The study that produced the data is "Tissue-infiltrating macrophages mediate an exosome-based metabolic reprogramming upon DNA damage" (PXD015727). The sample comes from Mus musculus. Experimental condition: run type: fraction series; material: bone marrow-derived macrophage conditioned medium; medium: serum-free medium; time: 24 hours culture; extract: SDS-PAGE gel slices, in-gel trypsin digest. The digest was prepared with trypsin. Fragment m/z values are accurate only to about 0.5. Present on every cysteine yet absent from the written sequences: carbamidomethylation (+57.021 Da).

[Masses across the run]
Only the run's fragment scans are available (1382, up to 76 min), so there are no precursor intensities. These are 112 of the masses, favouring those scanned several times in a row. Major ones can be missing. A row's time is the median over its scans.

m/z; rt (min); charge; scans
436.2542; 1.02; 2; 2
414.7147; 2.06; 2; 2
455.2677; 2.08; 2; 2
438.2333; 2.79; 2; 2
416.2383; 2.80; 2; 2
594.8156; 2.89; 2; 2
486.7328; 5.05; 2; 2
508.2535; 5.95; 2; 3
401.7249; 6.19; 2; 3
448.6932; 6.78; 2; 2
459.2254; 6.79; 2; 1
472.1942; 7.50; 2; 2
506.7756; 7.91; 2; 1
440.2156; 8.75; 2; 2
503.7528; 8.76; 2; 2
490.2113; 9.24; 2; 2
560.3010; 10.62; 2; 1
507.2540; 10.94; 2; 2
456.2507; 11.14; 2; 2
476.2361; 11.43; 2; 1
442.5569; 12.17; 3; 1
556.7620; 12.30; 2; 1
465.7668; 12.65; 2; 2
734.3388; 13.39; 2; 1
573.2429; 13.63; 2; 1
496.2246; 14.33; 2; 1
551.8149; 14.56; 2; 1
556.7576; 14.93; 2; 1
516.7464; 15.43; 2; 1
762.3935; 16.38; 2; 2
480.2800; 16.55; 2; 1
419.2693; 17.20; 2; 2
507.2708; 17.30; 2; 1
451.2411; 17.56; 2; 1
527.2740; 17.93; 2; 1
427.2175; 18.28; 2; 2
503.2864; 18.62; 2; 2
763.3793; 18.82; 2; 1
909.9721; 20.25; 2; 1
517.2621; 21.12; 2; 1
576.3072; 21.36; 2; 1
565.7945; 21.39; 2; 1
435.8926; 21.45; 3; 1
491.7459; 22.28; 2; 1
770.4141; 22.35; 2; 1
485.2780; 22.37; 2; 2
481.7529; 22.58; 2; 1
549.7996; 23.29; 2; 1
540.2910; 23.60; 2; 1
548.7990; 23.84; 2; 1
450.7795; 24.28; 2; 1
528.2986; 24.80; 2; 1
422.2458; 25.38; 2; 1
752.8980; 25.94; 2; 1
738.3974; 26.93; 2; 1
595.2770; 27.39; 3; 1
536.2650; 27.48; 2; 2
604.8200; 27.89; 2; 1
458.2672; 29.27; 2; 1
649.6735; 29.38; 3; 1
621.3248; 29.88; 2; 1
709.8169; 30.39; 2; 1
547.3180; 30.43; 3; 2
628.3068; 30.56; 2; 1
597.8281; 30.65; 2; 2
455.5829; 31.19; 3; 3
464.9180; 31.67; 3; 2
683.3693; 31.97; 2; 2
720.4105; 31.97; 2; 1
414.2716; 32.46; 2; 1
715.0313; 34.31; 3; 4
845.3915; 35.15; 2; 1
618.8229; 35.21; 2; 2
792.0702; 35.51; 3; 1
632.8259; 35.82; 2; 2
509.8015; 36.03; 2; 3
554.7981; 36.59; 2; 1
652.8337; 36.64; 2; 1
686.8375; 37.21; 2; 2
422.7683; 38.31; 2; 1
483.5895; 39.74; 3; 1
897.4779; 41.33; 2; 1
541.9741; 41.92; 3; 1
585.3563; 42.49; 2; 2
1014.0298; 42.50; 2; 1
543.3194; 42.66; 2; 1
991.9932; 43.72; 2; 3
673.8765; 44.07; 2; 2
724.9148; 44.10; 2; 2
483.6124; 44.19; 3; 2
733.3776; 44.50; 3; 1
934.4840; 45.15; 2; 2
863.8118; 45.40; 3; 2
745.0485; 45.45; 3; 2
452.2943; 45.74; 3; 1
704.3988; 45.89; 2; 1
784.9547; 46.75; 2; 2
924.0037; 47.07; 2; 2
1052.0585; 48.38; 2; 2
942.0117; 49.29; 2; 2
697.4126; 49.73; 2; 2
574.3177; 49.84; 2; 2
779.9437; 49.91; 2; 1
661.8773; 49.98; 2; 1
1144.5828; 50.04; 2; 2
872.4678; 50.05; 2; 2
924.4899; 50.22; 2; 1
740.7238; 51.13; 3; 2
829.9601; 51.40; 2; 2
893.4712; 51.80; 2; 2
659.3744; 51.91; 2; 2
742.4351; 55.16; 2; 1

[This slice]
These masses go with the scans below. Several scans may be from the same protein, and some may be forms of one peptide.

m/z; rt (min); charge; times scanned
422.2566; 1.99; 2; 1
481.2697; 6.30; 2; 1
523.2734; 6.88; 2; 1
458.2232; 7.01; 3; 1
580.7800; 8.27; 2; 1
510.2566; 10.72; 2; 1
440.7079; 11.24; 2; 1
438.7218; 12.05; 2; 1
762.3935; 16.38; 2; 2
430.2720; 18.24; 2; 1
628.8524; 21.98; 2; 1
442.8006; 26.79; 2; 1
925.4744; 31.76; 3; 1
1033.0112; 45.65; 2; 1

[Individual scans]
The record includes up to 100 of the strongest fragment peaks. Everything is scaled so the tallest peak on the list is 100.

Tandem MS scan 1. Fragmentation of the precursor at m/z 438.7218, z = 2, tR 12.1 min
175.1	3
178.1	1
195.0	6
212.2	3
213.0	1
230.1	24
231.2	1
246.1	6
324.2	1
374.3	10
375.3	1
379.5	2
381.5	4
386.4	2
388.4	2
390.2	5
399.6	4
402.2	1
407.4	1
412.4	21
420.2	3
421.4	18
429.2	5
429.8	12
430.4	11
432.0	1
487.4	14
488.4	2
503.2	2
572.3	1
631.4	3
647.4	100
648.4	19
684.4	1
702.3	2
Best match: TQCLQAR 99%
From: Hexokinase-3 (Hk3, Q3TRM8)
Annotation:
- y1, 175.1
- b2-H2O, 212.2
- b2, 230.1
- y2, 246.1
- y3, 374.3
- y3 M+1, 375.3
- y6^2, 388.4
- b3, 390.2
- parent-H2O^2, 429.8
- y4, 487.4
- y4 M+1, 488.4
- b4, 503.2
- b5, 631.4
- y5, 647.4
- y5 M+1, 648.4
- b6-H2O, 684.4
- b6, 702.3

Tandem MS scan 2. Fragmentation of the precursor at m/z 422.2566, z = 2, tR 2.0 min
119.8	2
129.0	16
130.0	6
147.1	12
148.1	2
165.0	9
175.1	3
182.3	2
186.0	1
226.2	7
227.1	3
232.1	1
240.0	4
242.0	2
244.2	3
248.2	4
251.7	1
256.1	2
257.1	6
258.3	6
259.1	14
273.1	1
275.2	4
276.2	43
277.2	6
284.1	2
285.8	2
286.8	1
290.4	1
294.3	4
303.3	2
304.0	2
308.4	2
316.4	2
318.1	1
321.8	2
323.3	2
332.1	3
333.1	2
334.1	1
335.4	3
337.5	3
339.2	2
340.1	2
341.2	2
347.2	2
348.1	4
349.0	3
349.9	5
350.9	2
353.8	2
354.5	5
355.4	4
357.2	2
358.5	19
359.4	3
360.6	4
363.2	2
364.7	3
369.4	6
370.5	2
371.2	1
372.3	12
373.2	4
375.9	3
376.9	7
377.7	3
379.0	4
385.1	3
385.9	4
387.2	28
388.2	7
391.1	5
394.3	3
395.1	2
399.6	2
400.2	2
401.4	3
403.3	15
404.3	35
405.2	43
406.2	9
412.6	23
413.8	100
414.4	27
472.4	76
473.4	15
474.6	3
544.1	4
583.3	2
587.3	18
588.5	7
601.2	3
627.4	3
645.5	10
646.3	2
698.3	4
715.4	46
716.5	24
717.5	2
Best match: KKDPVTR 85%
From: Oxysterol-binding protein 1 (Osbp, Q3B7Z2)
Annotation:
- y1, 175.1
- b2, 257.1
- y2-NH3, 259.1
- y2, 276.2
- y6^2, 358.5
- b3, 372.3
- b3 M+1, 373.2
- y4, 472.4
- y4 M+1, 473.4
- y5, 587.3
- y6, 715.4
- y6 M+1, 716.5

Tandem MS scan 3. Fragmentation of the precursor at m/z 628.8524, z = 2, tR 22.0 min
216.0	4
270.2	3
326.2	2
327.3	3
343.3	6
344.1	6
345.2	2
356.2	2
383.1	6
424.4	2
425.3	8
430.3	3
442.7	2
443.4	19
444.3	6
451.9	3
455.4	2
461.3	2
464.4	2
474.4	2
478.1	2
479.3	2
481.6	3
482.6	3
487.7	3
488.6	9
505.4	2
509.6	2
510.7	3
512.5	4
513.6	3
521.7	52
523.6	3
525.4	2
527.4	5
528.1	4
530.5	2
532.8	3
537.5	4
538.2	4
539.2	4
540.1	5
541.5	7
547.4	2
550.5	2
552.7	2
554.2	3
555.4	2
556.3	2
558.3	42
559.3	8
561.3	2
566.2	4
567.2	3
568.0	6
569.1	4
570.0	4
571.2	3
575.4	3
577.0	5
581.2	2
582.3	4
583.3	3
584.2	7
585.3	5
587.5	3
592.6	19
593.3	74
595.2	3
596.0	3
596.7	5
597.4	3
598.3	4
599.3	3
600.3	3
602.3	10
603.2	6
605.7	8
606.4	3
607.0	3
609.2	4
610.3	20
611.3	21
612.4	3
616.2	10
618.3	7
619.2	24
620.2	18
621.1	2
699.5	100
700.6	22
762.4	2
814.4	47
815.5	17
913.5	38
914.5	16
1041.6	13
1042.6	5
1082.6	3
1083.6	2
Best match: SQKVDPQSVIR 99%
From: Matrix metalloproteinase-9 (Mmp9, P41245)
Annotation:
- b2, 216.0
- b3-H2O, 326.2
- b3-NH3, 327.3
- b4-H2O, 425.3
- b4, 443.4
- b4 M+1, 444.3
- y4, 474.4
- y9^2, 521.7
- b5, 558.3
- b5 M+1, 559.3
- y5, 602.3
- y6, 699.5
- y6 M+1, 700.6
- y7, 814.4
- y7 M+1, 815.5
- y8, 913.5
- y8 M+1, 914.5
- y9, 1041.6
- y9 M+1, 1042.6
- b10, 1082.6
- b10 M+1, 1083.6

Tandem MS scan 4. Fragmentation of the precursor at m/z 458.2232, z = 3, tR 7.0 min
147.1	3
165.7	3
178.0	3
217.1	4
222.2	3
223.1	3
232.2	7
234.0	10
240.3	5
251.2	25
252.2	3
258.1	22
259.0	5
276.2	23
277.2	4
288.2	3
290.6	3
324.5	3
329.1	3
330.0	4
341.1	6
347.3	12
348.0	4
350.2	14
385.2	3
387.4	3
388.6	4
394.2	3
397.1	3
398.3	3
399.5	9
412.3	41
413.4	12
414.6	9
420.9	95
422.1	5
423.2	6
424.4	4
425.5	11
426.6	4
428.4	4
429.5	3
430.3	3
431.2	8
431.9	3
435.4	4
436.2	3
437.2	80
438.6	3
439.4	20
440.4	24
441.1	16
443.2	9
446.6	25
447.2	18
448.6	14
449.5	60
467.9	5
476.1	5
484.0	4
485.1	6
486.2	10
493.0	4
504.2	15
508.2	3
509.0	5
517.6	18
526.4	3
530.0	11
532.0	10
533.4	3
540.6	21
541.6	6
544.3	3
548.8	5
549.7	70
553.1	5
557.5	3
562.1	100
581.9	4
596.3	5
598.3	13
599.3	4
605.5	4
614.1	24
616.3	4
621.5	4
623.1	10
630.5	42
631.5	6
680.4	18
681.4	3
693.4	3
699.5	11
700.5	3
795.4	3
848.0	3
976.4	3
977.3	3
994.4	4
Best match: LHKQADM(ox)QEEK 99%
From: Puromycin-sensitive aminopeptidase (Npepps, Q11011)
Annotation:
- b2, 251.2
- y2, 276.2
- b6^2, 347.3
- b7^2 or y10^3, 420.9
- y4, 533.4
- b9-H2O^2, 540.6
- b9^2, 549.7
- y9^2, 562.1
- b10^2, 614.1
- y10^2, 630.5
- y5, 680.4
- y5 M+1, 681.4
- b6, 693.4
- y6, 795.4
- y8, 994.4

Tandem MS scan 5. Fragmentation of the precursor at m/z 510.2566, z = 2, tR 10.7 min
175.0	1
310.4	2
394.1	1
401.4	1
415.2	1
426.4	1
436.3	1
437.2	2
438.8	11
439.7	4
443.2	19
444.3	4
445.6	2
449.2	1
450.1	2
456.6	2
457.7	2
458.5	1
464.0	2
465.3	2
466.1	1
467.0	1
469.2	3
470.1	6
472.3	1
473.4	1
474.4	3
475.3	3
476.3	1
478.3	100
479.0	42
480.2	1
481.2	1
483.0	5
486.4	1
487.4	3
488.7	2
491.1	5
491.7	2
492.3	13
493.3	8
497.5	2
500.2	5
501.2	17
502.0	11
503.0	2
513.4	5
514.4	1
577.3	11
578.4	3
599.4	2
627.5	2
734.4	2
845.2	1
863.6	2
Best match: RGNDAIM(ox)AR 60%
From: Cytoplasmic aconitate hydratase (Aco1, P28271), if the peptide is right
Annotation:
- b4, 443.2
- b4 M+1, 444.3
- parent-H2O^2, 501.2
- y5, 577.3
- y5 M+1, 578.4

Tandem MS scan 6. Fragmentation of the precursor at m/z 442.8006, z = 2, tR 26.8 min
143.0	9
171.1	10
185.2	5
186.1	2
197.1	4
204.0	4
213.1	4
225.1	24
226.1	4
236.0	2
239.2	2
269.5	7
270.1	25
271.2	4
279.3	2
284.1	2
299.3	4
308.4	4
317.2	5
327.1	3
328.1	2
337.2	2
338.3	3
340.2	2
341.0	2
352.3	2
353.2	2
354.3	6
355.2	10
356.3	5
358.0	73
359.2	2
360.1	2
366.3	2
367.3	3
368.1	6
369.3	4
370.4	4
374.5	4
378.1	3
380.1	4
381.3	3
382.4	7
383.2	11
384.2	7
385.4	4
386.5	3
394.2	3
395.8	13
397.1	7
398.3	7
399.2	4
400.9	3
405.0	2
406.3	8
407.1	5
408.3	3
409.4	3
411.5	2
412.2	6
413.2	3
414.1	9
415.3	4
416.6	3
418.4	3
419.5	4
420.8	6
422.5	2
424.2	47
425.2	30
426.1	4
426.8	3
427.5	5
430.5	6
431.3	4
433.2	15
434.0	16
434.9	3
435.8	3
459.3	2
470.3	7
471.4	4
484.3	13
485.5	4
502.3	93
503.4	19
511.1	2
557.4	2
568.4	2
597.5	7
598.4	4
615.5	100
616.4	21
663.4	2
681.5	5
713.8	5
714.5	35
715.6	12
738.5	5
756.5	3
Best match: GLVLGKLGK 99%
From: Puromycin-sensitive aminopeptidase (Npepps, Q11011)
Annotation:
- a2, 143.0
- b2, 171.1
- b3, 270.1
- y3, 317.2
- y7^2, 358.0
- b4, 383.2
- parent-H2O^2, 434.0
- y5-H2O, 484.3
- y5-H2O M+1, 485.5
- y5, 502.3
- y5 M+1, 503.4
- b6, 568.4
- y6, 615.5
- y6 M+1, 616.4
- b7-H2O, 663.4
- b7, 681.5
- y7, 714.5
- y7 M+1, 715.6
- b8, 738.5

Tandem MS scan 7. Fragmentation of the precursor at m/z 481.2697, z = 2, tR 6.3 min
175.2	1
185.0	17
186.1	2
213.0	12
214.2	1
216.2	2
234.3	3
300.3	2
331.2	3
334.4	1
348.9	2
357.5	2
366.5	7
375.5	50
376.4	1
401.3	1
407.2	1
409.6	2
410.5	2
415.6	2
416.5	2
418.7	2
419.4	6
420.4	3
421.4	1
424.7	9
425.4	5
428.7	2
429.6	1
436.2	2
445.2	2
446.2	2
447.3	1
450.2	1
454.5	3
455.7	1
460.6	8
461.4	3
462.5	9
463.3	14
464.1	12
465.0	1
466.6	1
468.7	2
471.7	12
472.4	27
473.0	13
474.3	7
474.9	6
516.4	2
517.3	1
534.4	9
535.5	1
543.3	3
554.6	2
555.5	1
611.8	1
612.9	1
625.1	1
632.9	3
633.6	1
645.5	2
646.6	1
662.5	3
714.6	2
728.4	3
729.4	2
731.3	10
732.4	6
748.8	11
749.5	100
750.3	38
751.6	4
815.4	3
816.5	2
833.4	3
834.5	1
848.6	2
Best match: LVSQDGKSK 99%
From: Nucleolin (Ncl, P09405)
Annotation:
- y2-H2O, 216.2
- y2, 234.3
- b3, 300.3
- y7^2, 375.5
- y4, 419.4
- y4 M+1, 420.4
- y8^2, 424.7
- parent-H2O^2, 472.4
- y5-H2O, 516.4
- y5, 534.4
- y5 M+1, 535.5
- y6-NH3, 645.5
- y6-NH3 M+1, 646.6
- y6, 662.5
- y7, 749.5
- y7 M+1, 750.3
- b8, 815.4
- y8, 848.6

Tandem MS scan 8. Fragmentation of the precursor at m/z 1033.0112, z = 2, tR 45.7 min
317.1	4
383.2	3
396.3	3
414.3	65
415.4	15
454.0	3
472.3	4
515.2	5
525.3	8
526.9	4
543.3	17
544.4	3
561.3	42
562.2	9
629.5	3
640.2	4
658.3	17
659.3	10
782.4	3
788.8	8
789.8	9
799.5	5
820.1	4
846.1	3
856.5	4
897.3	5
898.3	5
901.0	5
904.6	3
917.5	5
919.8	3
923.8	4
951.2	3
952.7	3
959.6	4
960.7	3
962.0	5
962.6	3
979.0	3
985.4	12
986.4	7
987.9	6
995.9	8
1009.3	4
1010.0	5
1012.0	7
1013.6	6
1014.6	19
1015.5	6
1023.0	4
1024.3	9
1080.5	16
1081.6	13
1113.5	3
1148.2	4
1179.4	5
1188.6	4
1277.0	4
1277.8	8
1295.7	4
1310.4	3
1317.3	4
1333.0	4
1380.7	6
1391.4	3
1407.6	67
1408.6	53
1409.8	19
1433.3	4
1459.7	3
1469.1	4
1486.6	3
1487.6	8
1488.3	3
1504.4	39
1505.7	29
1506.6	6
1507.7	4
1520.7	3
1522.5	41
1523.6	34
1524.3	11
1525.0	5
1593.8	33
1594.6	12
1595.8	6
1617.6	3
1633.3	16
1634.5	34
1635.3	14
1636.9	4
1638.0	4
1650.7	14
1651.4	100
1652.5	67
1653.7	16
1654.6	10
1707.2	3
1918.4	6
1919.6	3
Best match: AAESLADPTEYENLFPGLK 99%
From: Coatomer subunit beta' (Copb2, O55029)
Annotation:
- y3, 317.1
- y4-H2O, 396.3
- y4, 414.3
- y4 M+1, 415.4
- b5, 472.3
- a6, 515.2
- b6-H2O, 525.3
- b6, 543.3
- y5, 561.3
- y5 M+1, 562.2
- b7-H2O, 640.2
- b7, 658.3
- b7 M+1, 659.3
- b9, 856.5
- y8, 917.5
- y17^2, 962.0
- b10, 985.4
- b10 M+1, 986.4
- parent-H2O^2, 1024.3
- y9, 1080.5
- y9 M+1, 1081.6
- b13, 1391.4
- y12, 1407.6
- y12 M+1, 1408.6
- b14-H2O, 1486.6
- b14-NH3, 1487.6
- b14, 1504.4
- y13-NH3, 1505.7
- y13-NH3 M+1, 1506.6
- y13, 1522.5
- y13 M+1, 1523.6
- y14, 1593.8
- y14 M+1, 1594.6

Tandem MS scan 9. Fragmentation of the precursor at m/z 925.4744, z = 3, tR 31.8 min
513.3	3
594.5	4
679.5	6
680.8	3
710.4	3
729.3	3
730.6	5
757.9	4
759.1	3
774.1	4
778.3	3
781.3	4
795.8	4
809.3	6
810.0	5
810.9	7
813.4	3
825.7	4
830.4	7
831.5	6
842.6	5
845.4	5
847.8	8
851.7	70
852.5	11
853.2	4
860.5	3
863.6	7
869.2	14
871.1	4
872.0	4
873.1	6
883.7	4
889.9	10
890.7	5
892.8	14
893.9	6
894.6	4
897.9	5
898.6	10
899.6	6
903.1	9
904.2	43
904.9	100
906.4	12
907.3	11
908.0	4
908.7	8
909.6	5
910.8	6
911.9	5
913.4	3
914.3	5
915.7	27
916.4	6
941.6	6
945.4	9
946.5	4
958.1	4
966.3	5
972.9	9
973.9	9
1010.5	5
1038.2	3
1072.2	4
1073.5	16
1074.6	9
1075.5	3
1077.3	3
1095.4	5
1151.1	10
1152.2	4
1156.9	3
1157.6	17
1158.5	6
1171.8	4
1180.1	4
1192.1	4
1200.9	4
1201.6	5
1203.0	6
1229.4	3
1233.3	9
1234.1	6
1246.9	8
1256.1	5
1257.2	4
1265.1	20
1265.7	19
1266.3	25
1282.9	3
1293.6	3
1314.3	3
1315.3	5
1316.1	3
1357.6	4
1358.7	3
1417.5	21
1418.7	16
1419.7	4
Best match: VALSNM(ox)NVIDRKPYPDDENLVEVK 99%
From: Puromycin-sensitive aminopeptidase (Npepps, Q11011)
Annotation:
- y7, 830.4
- b8, 845.4
- y14^2, 851.7
- y22^3, 869.2
- y23^3, 892.8
- b16-H2O^2, 906.4
- b16^2, 915.7
- y8, 945.4
- y8 M+1, 946.5
- b17^2, 972.9
- b10, 1073.5
- b10 M+1, 1074.6
- b20^2, 1151.1
- y10, 1157.6
- y10 M+1, 1158.5
- b22^2, 1265.1
- b12, 1357.6
- b12 M+1, 1358.7
- y12, 1417.5

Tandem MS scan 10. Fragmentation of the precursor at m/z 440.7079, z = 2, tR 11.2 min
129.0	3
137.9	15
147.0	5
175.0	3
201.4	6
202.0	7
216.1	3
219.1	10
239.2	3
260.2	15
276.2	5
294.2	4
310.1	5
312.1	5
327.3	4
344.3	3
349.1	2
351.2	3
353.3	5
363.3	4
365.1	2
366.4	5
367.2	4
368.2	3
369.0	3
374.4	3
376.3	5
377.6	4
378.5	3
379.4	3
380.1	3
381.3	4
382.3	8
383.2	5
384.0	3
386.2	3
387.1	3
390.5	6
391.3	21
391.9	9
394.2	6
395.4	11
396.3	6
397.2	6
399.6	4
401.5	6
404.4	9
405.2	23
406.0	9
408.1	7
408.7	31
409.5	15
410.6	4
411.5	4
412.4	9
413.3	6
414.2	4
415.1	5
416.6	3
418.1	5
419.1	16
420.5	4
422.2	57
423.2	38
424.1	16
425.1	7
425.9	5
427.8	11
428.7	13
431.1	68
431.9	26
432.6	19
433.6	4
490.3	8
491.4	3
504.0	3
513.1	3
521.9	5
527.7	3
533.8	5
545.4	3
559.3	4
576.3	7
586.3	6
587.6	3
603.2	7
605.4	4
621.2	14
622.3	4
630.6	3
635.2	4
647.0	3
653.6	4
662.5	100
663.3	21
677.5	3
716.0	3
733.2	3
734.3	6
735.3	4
Best match: AM(ox)GDTEIK 99%
From: Coatomer subunit beta' (Copb2, O55029)
Annotation:
- y1, 147.0
- b2, 219.1
- y2, 260.2
- b3, 276.2
- b4, 391.3
- y7^2, 405.2
- parent-H2O^2, 431.9
- y4, 490.3
- y4 M+1, 491.4
- b6-H2O, 603.2
- y5, 605.4
- b6, 621.2
- b6 M+1, 622.3
- y6, 662.5
- y6 M+1, 663.3
- b7, 734.3

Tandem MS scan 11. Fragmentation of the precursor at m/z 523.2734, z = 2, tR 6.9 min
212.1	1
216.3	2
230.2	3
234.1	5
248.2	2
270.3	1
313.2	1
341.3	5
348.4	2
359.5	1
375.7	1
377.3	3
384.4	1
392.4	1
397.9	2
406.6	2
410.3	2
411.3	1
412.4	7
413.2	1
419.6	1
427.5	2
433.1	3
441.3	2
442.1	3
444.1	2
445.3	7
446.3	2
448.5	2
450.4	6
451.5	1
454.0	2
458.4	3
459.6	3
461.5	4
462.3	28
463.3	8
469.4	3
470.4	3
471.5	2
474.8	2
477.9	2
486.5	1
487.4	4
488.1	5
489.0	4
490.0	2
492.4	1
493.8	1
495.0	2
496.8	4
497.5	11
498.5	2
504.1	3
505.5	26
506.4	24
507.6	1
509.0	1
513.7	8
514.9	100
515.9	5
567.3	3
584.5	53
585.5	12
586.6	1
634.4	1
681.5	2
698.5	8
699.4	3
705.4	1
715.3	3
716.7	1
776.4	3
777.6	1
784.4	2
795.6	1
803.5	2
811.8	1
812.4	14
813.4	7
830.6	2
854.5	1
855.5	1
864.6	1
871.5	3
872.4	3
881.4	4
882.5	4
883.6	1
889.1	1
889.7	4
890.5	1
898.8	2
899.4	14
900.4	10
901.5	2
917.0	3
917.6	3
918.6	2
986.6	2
Best match: RLAAGDNNSK 99%
From: Ras GTPase-activating-like protein IQGAP1 (Iqgap1, Q9JKF1)
Annotation:
- y2, 234.1
- b3, 341.3
- b4, 412.4
- b4 M+1, 413.2
- y4, 462.3
- y4 M+1, 463.3
- b5, 469.4
- b6, 584.5
- b6 M+1, 585.5
- b7, 698.5
- b7 M+1, 699.4
- y8, 776.4
- b8, 812.4
- b8 M+1, 813.4
- b9-H2O, 881.4
- b9, 899.4

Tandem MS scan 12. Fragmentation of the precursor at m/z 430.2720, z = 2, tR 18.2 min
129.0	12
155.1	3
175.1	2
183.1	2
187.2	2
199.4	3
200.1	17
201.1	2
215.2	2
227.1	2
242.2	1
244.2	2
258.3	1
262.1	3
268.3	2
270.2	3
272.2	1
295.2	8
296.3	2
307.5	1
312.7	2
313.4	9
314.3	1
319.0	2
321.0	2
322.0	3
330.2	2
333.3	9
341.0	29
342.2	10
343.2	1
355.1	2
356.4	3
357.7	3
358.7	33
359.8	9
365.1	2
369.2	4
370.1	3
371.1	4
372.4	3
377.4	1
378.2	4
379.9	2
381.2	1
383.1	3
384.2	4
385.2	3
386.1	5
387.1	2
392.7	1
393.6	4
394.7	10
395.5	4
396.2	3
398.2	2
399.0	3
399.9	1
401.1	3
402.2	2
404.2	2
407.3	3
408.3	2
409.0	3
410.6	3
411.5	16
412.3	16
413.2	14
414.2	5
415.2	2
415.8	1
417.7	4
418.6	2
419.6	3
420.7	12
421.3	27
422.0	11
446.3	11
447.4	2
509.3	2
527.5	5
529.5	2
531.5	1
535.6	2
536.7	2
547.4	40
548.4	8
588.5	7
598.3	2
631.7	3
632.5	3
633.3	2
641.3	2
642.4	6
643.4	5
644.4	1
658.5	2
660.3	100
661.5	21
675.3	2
Best match: AKLTLASR 99%
From: Xanthine dehydrogenase/oxidase (Xdh, Q00519)
Annotation:
- y1, 175.1
- b2, 200.1
- y2-H2O, 244.2
- y2, 262.1
- b3-H2O, 295.2
- b3, 313.4
- y3, 333.3
- y7^2, 394.7
- parent-H2O^2, 421.3
- y4, 446.3
- y4 M+1, 447.4
- b5, 527.5
- y5, 547.4
- y5 M+1, 548.4
- y6-H2O, 642.4
- y6, 660.3
- y6 M+1, 661.5

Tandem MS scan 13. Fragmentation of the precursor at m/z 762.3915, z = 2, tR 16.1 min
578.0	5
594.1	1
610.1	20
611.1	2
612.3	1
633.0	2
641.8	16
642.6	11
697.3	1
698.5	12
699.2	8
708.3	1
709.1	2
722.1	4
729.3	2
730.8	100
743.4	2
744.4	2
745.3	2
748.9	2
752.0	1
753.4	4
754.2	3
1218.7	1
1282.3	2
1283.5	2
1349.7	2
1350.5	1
Best match: not identified

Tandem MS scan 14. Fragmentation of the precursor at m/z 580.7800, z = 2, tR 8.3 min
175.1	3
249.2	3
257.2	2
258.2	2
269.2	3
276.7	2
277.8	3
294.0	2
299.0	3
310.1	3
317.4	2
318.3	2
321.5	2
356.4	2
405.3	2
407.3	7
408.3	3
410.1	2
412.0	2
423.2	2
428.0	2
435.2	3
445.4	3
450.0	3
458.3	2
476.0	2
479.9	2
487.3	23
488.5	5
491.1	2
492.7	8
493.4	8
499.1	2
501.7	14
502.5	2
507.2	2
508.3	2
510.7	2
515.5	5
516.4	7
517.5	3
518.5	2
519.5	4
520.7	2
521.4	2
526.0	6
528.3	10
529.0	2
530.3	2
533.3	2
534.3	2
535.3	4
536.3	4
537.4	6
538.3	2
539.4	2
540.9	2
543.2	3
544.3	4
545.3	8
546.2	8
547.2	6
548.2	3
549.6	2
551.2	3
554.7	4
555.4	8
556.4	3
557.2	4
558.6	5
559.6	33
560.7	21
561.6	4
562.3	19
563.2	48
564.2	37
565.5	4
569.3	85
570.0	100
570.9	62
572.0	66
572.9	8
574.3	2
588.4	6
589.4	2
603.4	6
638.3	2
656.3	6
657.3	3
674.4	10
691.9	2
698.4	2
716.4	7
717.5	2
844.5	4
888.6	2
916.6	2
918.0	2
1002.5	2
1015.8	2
Best match: ASSAQQTPQDK 99%
From: Molybdenum cofactor sulfurase (Mocos, Q14CH1)
Annotation:
- b5, 445.4
- y4, 487.3
- y4 M+1, 488.5
- y9^2, 501.7
- b6-H2O, 555.4
- parent-H2O^2, 572.0
- y5, 588.4
- y5 M+1, 589.4
- b7-H2O, 656.3
- b7, 674.4
- y6, 716.4
- y6 M+1, 717.5
- y7, 844.5
- y9, 1002.5

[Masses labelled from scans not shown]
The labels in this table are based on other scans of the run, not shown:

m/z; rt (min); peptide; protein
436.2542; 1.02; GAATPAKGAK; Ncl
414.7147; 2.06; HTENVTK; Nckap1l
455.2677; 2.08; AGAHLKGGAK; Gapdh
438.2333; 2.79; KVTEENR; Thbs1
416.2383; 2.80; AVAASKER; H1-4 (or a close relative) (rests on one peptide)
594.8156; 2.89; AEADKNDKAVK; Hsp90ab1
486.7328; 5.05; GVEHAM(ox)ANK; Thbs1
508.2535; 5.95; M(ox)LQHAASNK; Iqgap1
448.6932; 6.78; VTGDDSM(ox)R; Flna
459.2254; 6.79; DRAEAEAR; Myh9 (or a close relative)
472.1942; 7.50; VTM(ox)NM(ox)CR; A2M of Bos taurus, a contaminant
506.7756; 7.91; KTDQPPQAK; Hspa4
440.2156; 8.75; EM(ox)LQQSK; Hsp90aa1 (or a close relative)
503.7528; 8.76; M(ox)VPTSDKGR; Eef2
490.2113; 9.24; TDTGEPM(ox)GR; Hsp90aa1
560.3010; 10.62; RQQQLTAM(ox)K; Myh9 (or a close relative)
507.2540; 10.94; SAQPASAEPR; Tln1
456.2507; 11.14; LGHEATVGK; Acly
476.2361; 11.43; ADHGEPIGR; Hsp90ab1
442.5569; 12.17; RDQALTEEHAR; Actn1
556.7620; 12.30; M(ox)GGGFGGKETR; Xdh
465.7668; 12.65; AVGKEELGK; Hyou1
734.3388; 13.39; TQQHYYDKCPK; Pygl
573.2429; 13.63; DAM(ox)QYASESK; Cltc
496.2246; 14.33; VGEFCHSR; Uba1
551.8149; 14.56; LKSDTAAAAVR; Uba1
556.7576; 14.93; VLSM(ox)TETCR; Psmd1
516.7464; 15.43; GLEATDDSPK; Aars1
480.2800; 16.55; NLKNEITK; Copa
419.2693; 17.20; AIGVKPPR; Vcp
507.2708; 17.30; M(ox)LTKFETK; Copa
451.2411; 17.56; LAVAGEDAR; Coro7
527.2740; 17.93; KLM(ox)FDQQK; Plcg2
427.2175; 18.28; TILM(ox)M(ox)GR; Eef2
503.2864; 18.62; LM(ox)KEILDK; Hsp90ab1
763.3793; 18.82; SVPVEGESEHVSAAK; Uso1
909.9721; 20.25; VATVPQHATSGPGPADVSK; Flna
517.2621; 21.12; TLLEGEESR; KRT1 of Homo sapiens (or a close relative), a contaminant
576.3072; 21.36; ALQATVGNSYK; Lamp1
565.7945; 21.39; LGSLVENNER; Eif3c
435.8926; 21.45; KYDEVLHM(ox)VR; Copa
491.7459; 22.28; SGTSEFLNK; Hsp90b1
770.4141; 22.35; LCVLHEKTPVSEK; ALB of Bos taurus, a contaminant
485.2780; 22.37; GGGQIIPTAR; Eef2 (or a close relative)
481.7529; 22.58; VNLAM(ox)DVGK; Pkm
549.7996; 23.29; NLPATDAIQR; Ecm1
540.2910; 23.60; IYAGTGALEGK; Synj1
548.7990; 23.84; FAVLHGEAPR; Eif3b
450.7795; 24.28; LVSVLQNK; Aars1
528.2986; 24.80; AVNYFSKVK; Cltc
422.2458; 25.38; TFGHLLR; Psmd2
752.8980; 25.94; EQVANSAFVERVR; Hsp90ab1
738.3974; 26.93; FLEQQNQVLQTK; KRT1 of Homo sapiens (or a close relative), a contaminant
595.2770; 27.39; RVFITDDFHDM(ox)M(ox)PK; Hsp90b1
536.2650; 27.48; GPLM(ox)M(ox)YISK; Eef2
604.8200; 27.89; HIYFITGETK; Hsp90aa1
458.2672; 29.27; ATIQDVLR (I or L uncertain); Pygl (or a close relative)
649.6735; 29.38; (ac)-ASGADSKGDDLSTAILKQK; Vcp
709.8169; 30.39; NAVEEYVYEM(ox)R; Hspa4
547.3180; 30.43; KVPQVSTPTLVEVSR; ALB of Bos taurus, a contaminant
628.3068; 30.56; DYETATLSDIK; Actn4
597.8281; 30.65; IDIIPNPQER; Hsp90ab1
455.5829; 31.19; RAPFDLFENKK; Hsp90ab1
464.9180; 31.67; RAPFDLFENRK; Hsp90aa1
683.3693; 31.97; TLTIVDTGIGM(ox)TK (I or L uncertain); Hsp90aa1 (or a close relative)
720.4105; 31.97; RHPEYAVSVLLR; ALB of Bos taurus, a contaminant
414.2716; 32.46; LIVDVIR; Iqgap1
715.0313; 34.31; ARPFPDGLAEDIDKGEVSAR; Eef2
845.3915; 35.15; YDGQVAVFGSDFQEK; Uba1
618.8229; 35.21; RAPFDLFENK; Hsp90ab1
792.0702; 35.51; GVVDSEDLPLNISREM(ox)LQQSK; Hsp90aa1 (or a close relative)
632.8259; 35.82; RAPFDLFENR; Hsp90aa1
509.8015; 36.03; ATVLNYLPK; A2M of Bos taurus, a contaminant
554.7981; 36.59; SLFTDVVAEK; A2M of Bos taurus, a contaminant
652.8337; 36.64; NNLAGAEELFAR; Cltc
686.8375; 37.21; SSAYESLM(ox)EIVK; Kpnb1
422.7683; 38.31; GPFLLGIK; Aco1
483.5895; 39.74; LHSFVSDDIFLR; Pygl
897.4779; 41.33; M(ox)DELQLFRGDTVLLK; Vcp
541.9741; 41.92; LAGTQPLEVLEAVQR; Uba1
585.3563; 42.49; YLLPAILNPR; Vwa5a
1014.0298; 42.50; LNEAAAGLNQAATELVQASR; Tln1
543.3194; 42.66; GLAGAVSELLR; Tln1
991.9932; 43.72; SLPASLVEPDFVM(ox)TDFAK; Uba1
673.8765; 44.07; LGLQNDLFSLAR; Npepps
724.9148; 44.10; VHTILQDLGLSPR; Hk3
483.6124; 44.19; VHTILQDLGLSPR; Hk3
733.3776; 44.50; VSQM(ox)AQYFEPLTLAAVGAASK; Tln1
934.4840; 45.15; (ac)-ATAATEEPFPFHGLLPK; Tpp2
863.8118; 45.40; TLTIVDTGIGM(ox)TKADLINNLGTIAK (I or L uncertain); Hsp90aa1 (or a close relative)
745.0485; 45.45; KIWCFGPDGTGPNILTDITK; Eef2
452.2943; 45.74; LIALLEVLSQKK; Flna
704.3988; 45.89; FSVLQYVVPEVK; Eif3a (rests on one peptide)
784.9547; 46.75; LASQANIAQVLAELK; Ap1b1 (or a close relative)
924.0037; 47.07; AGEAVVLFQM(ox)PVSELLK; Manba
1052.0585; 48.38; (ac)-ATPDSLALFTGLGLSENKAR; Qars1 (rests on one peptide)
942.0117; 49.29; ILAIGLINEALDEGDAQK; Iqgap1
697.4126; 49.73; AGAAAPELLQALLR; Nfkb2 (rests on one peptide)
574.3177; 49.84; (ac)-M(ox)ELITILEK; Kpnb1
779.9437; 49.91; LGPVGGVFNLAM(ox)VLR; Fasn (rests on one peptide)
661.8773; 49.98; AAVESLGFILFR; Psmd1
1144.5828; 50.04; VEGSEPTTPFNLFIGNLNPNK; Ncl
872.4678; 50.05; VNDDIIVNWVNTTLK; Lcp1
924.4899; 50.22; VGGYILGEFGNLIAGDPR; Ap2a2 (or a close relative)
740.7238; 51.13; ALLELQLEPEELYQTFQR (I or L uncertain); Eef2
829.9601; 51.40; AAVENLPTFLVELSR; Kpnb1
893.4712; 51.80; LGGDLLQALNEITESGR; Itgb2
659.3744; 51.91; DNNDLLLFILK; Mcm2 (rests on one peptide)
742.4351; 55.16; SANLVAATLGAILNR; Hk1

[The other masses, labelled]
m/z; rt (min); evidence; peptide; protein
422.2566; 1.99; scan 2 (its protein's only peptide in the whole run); KKDPVTR; Osbp (rests on one peptide)
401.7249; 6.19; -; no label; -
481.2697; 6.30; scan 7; LVSQDGKSK; Ncl
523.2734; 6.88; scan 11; RLAAGDNNSK; Iqgap1
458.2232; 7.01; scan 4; LHKQADM(ox)QEEK; Npepps
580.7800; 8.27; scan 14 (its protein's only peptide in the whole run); ASSAQQTPQDK; Mocos (rests on one peptide)
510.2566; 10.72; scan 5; RGNDAIM(ox)AR (uncertain); Aco1, if the peptide is right
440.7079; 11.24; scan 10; AM(ox)GDTEIK; Copb2
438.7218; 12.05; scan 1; TQCLQAR; Hk3
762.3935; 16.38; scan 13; no label; -
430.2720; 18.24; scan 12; AKLTLASR; Xdh
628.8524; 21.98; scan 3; SQKVDPQSVIR; Mmp9
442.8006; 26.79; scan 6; GLVLGKLGK; Npepps
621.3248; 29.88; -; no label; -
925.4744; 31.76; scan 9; VALSNM(ox)NVIDRKPYPDDENLVEVK; Npepps
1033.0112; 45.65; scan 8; AAESLADPTEYENLFPGLK; Copb2

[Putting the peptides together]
- Scans 4, 6 and 9: 3 peptides of Puromycin-sensitive aminopeptidase (Npepps, Q11011). These scans cover residues 212-235, 708-716 and 767-777 of its 920 residues.
- Scans 8 and 10: 2 peptides of Coatomer subunit beta' (Copb2, O55029). These scans cover residues 329-336 and 784-802 of its 905 residues.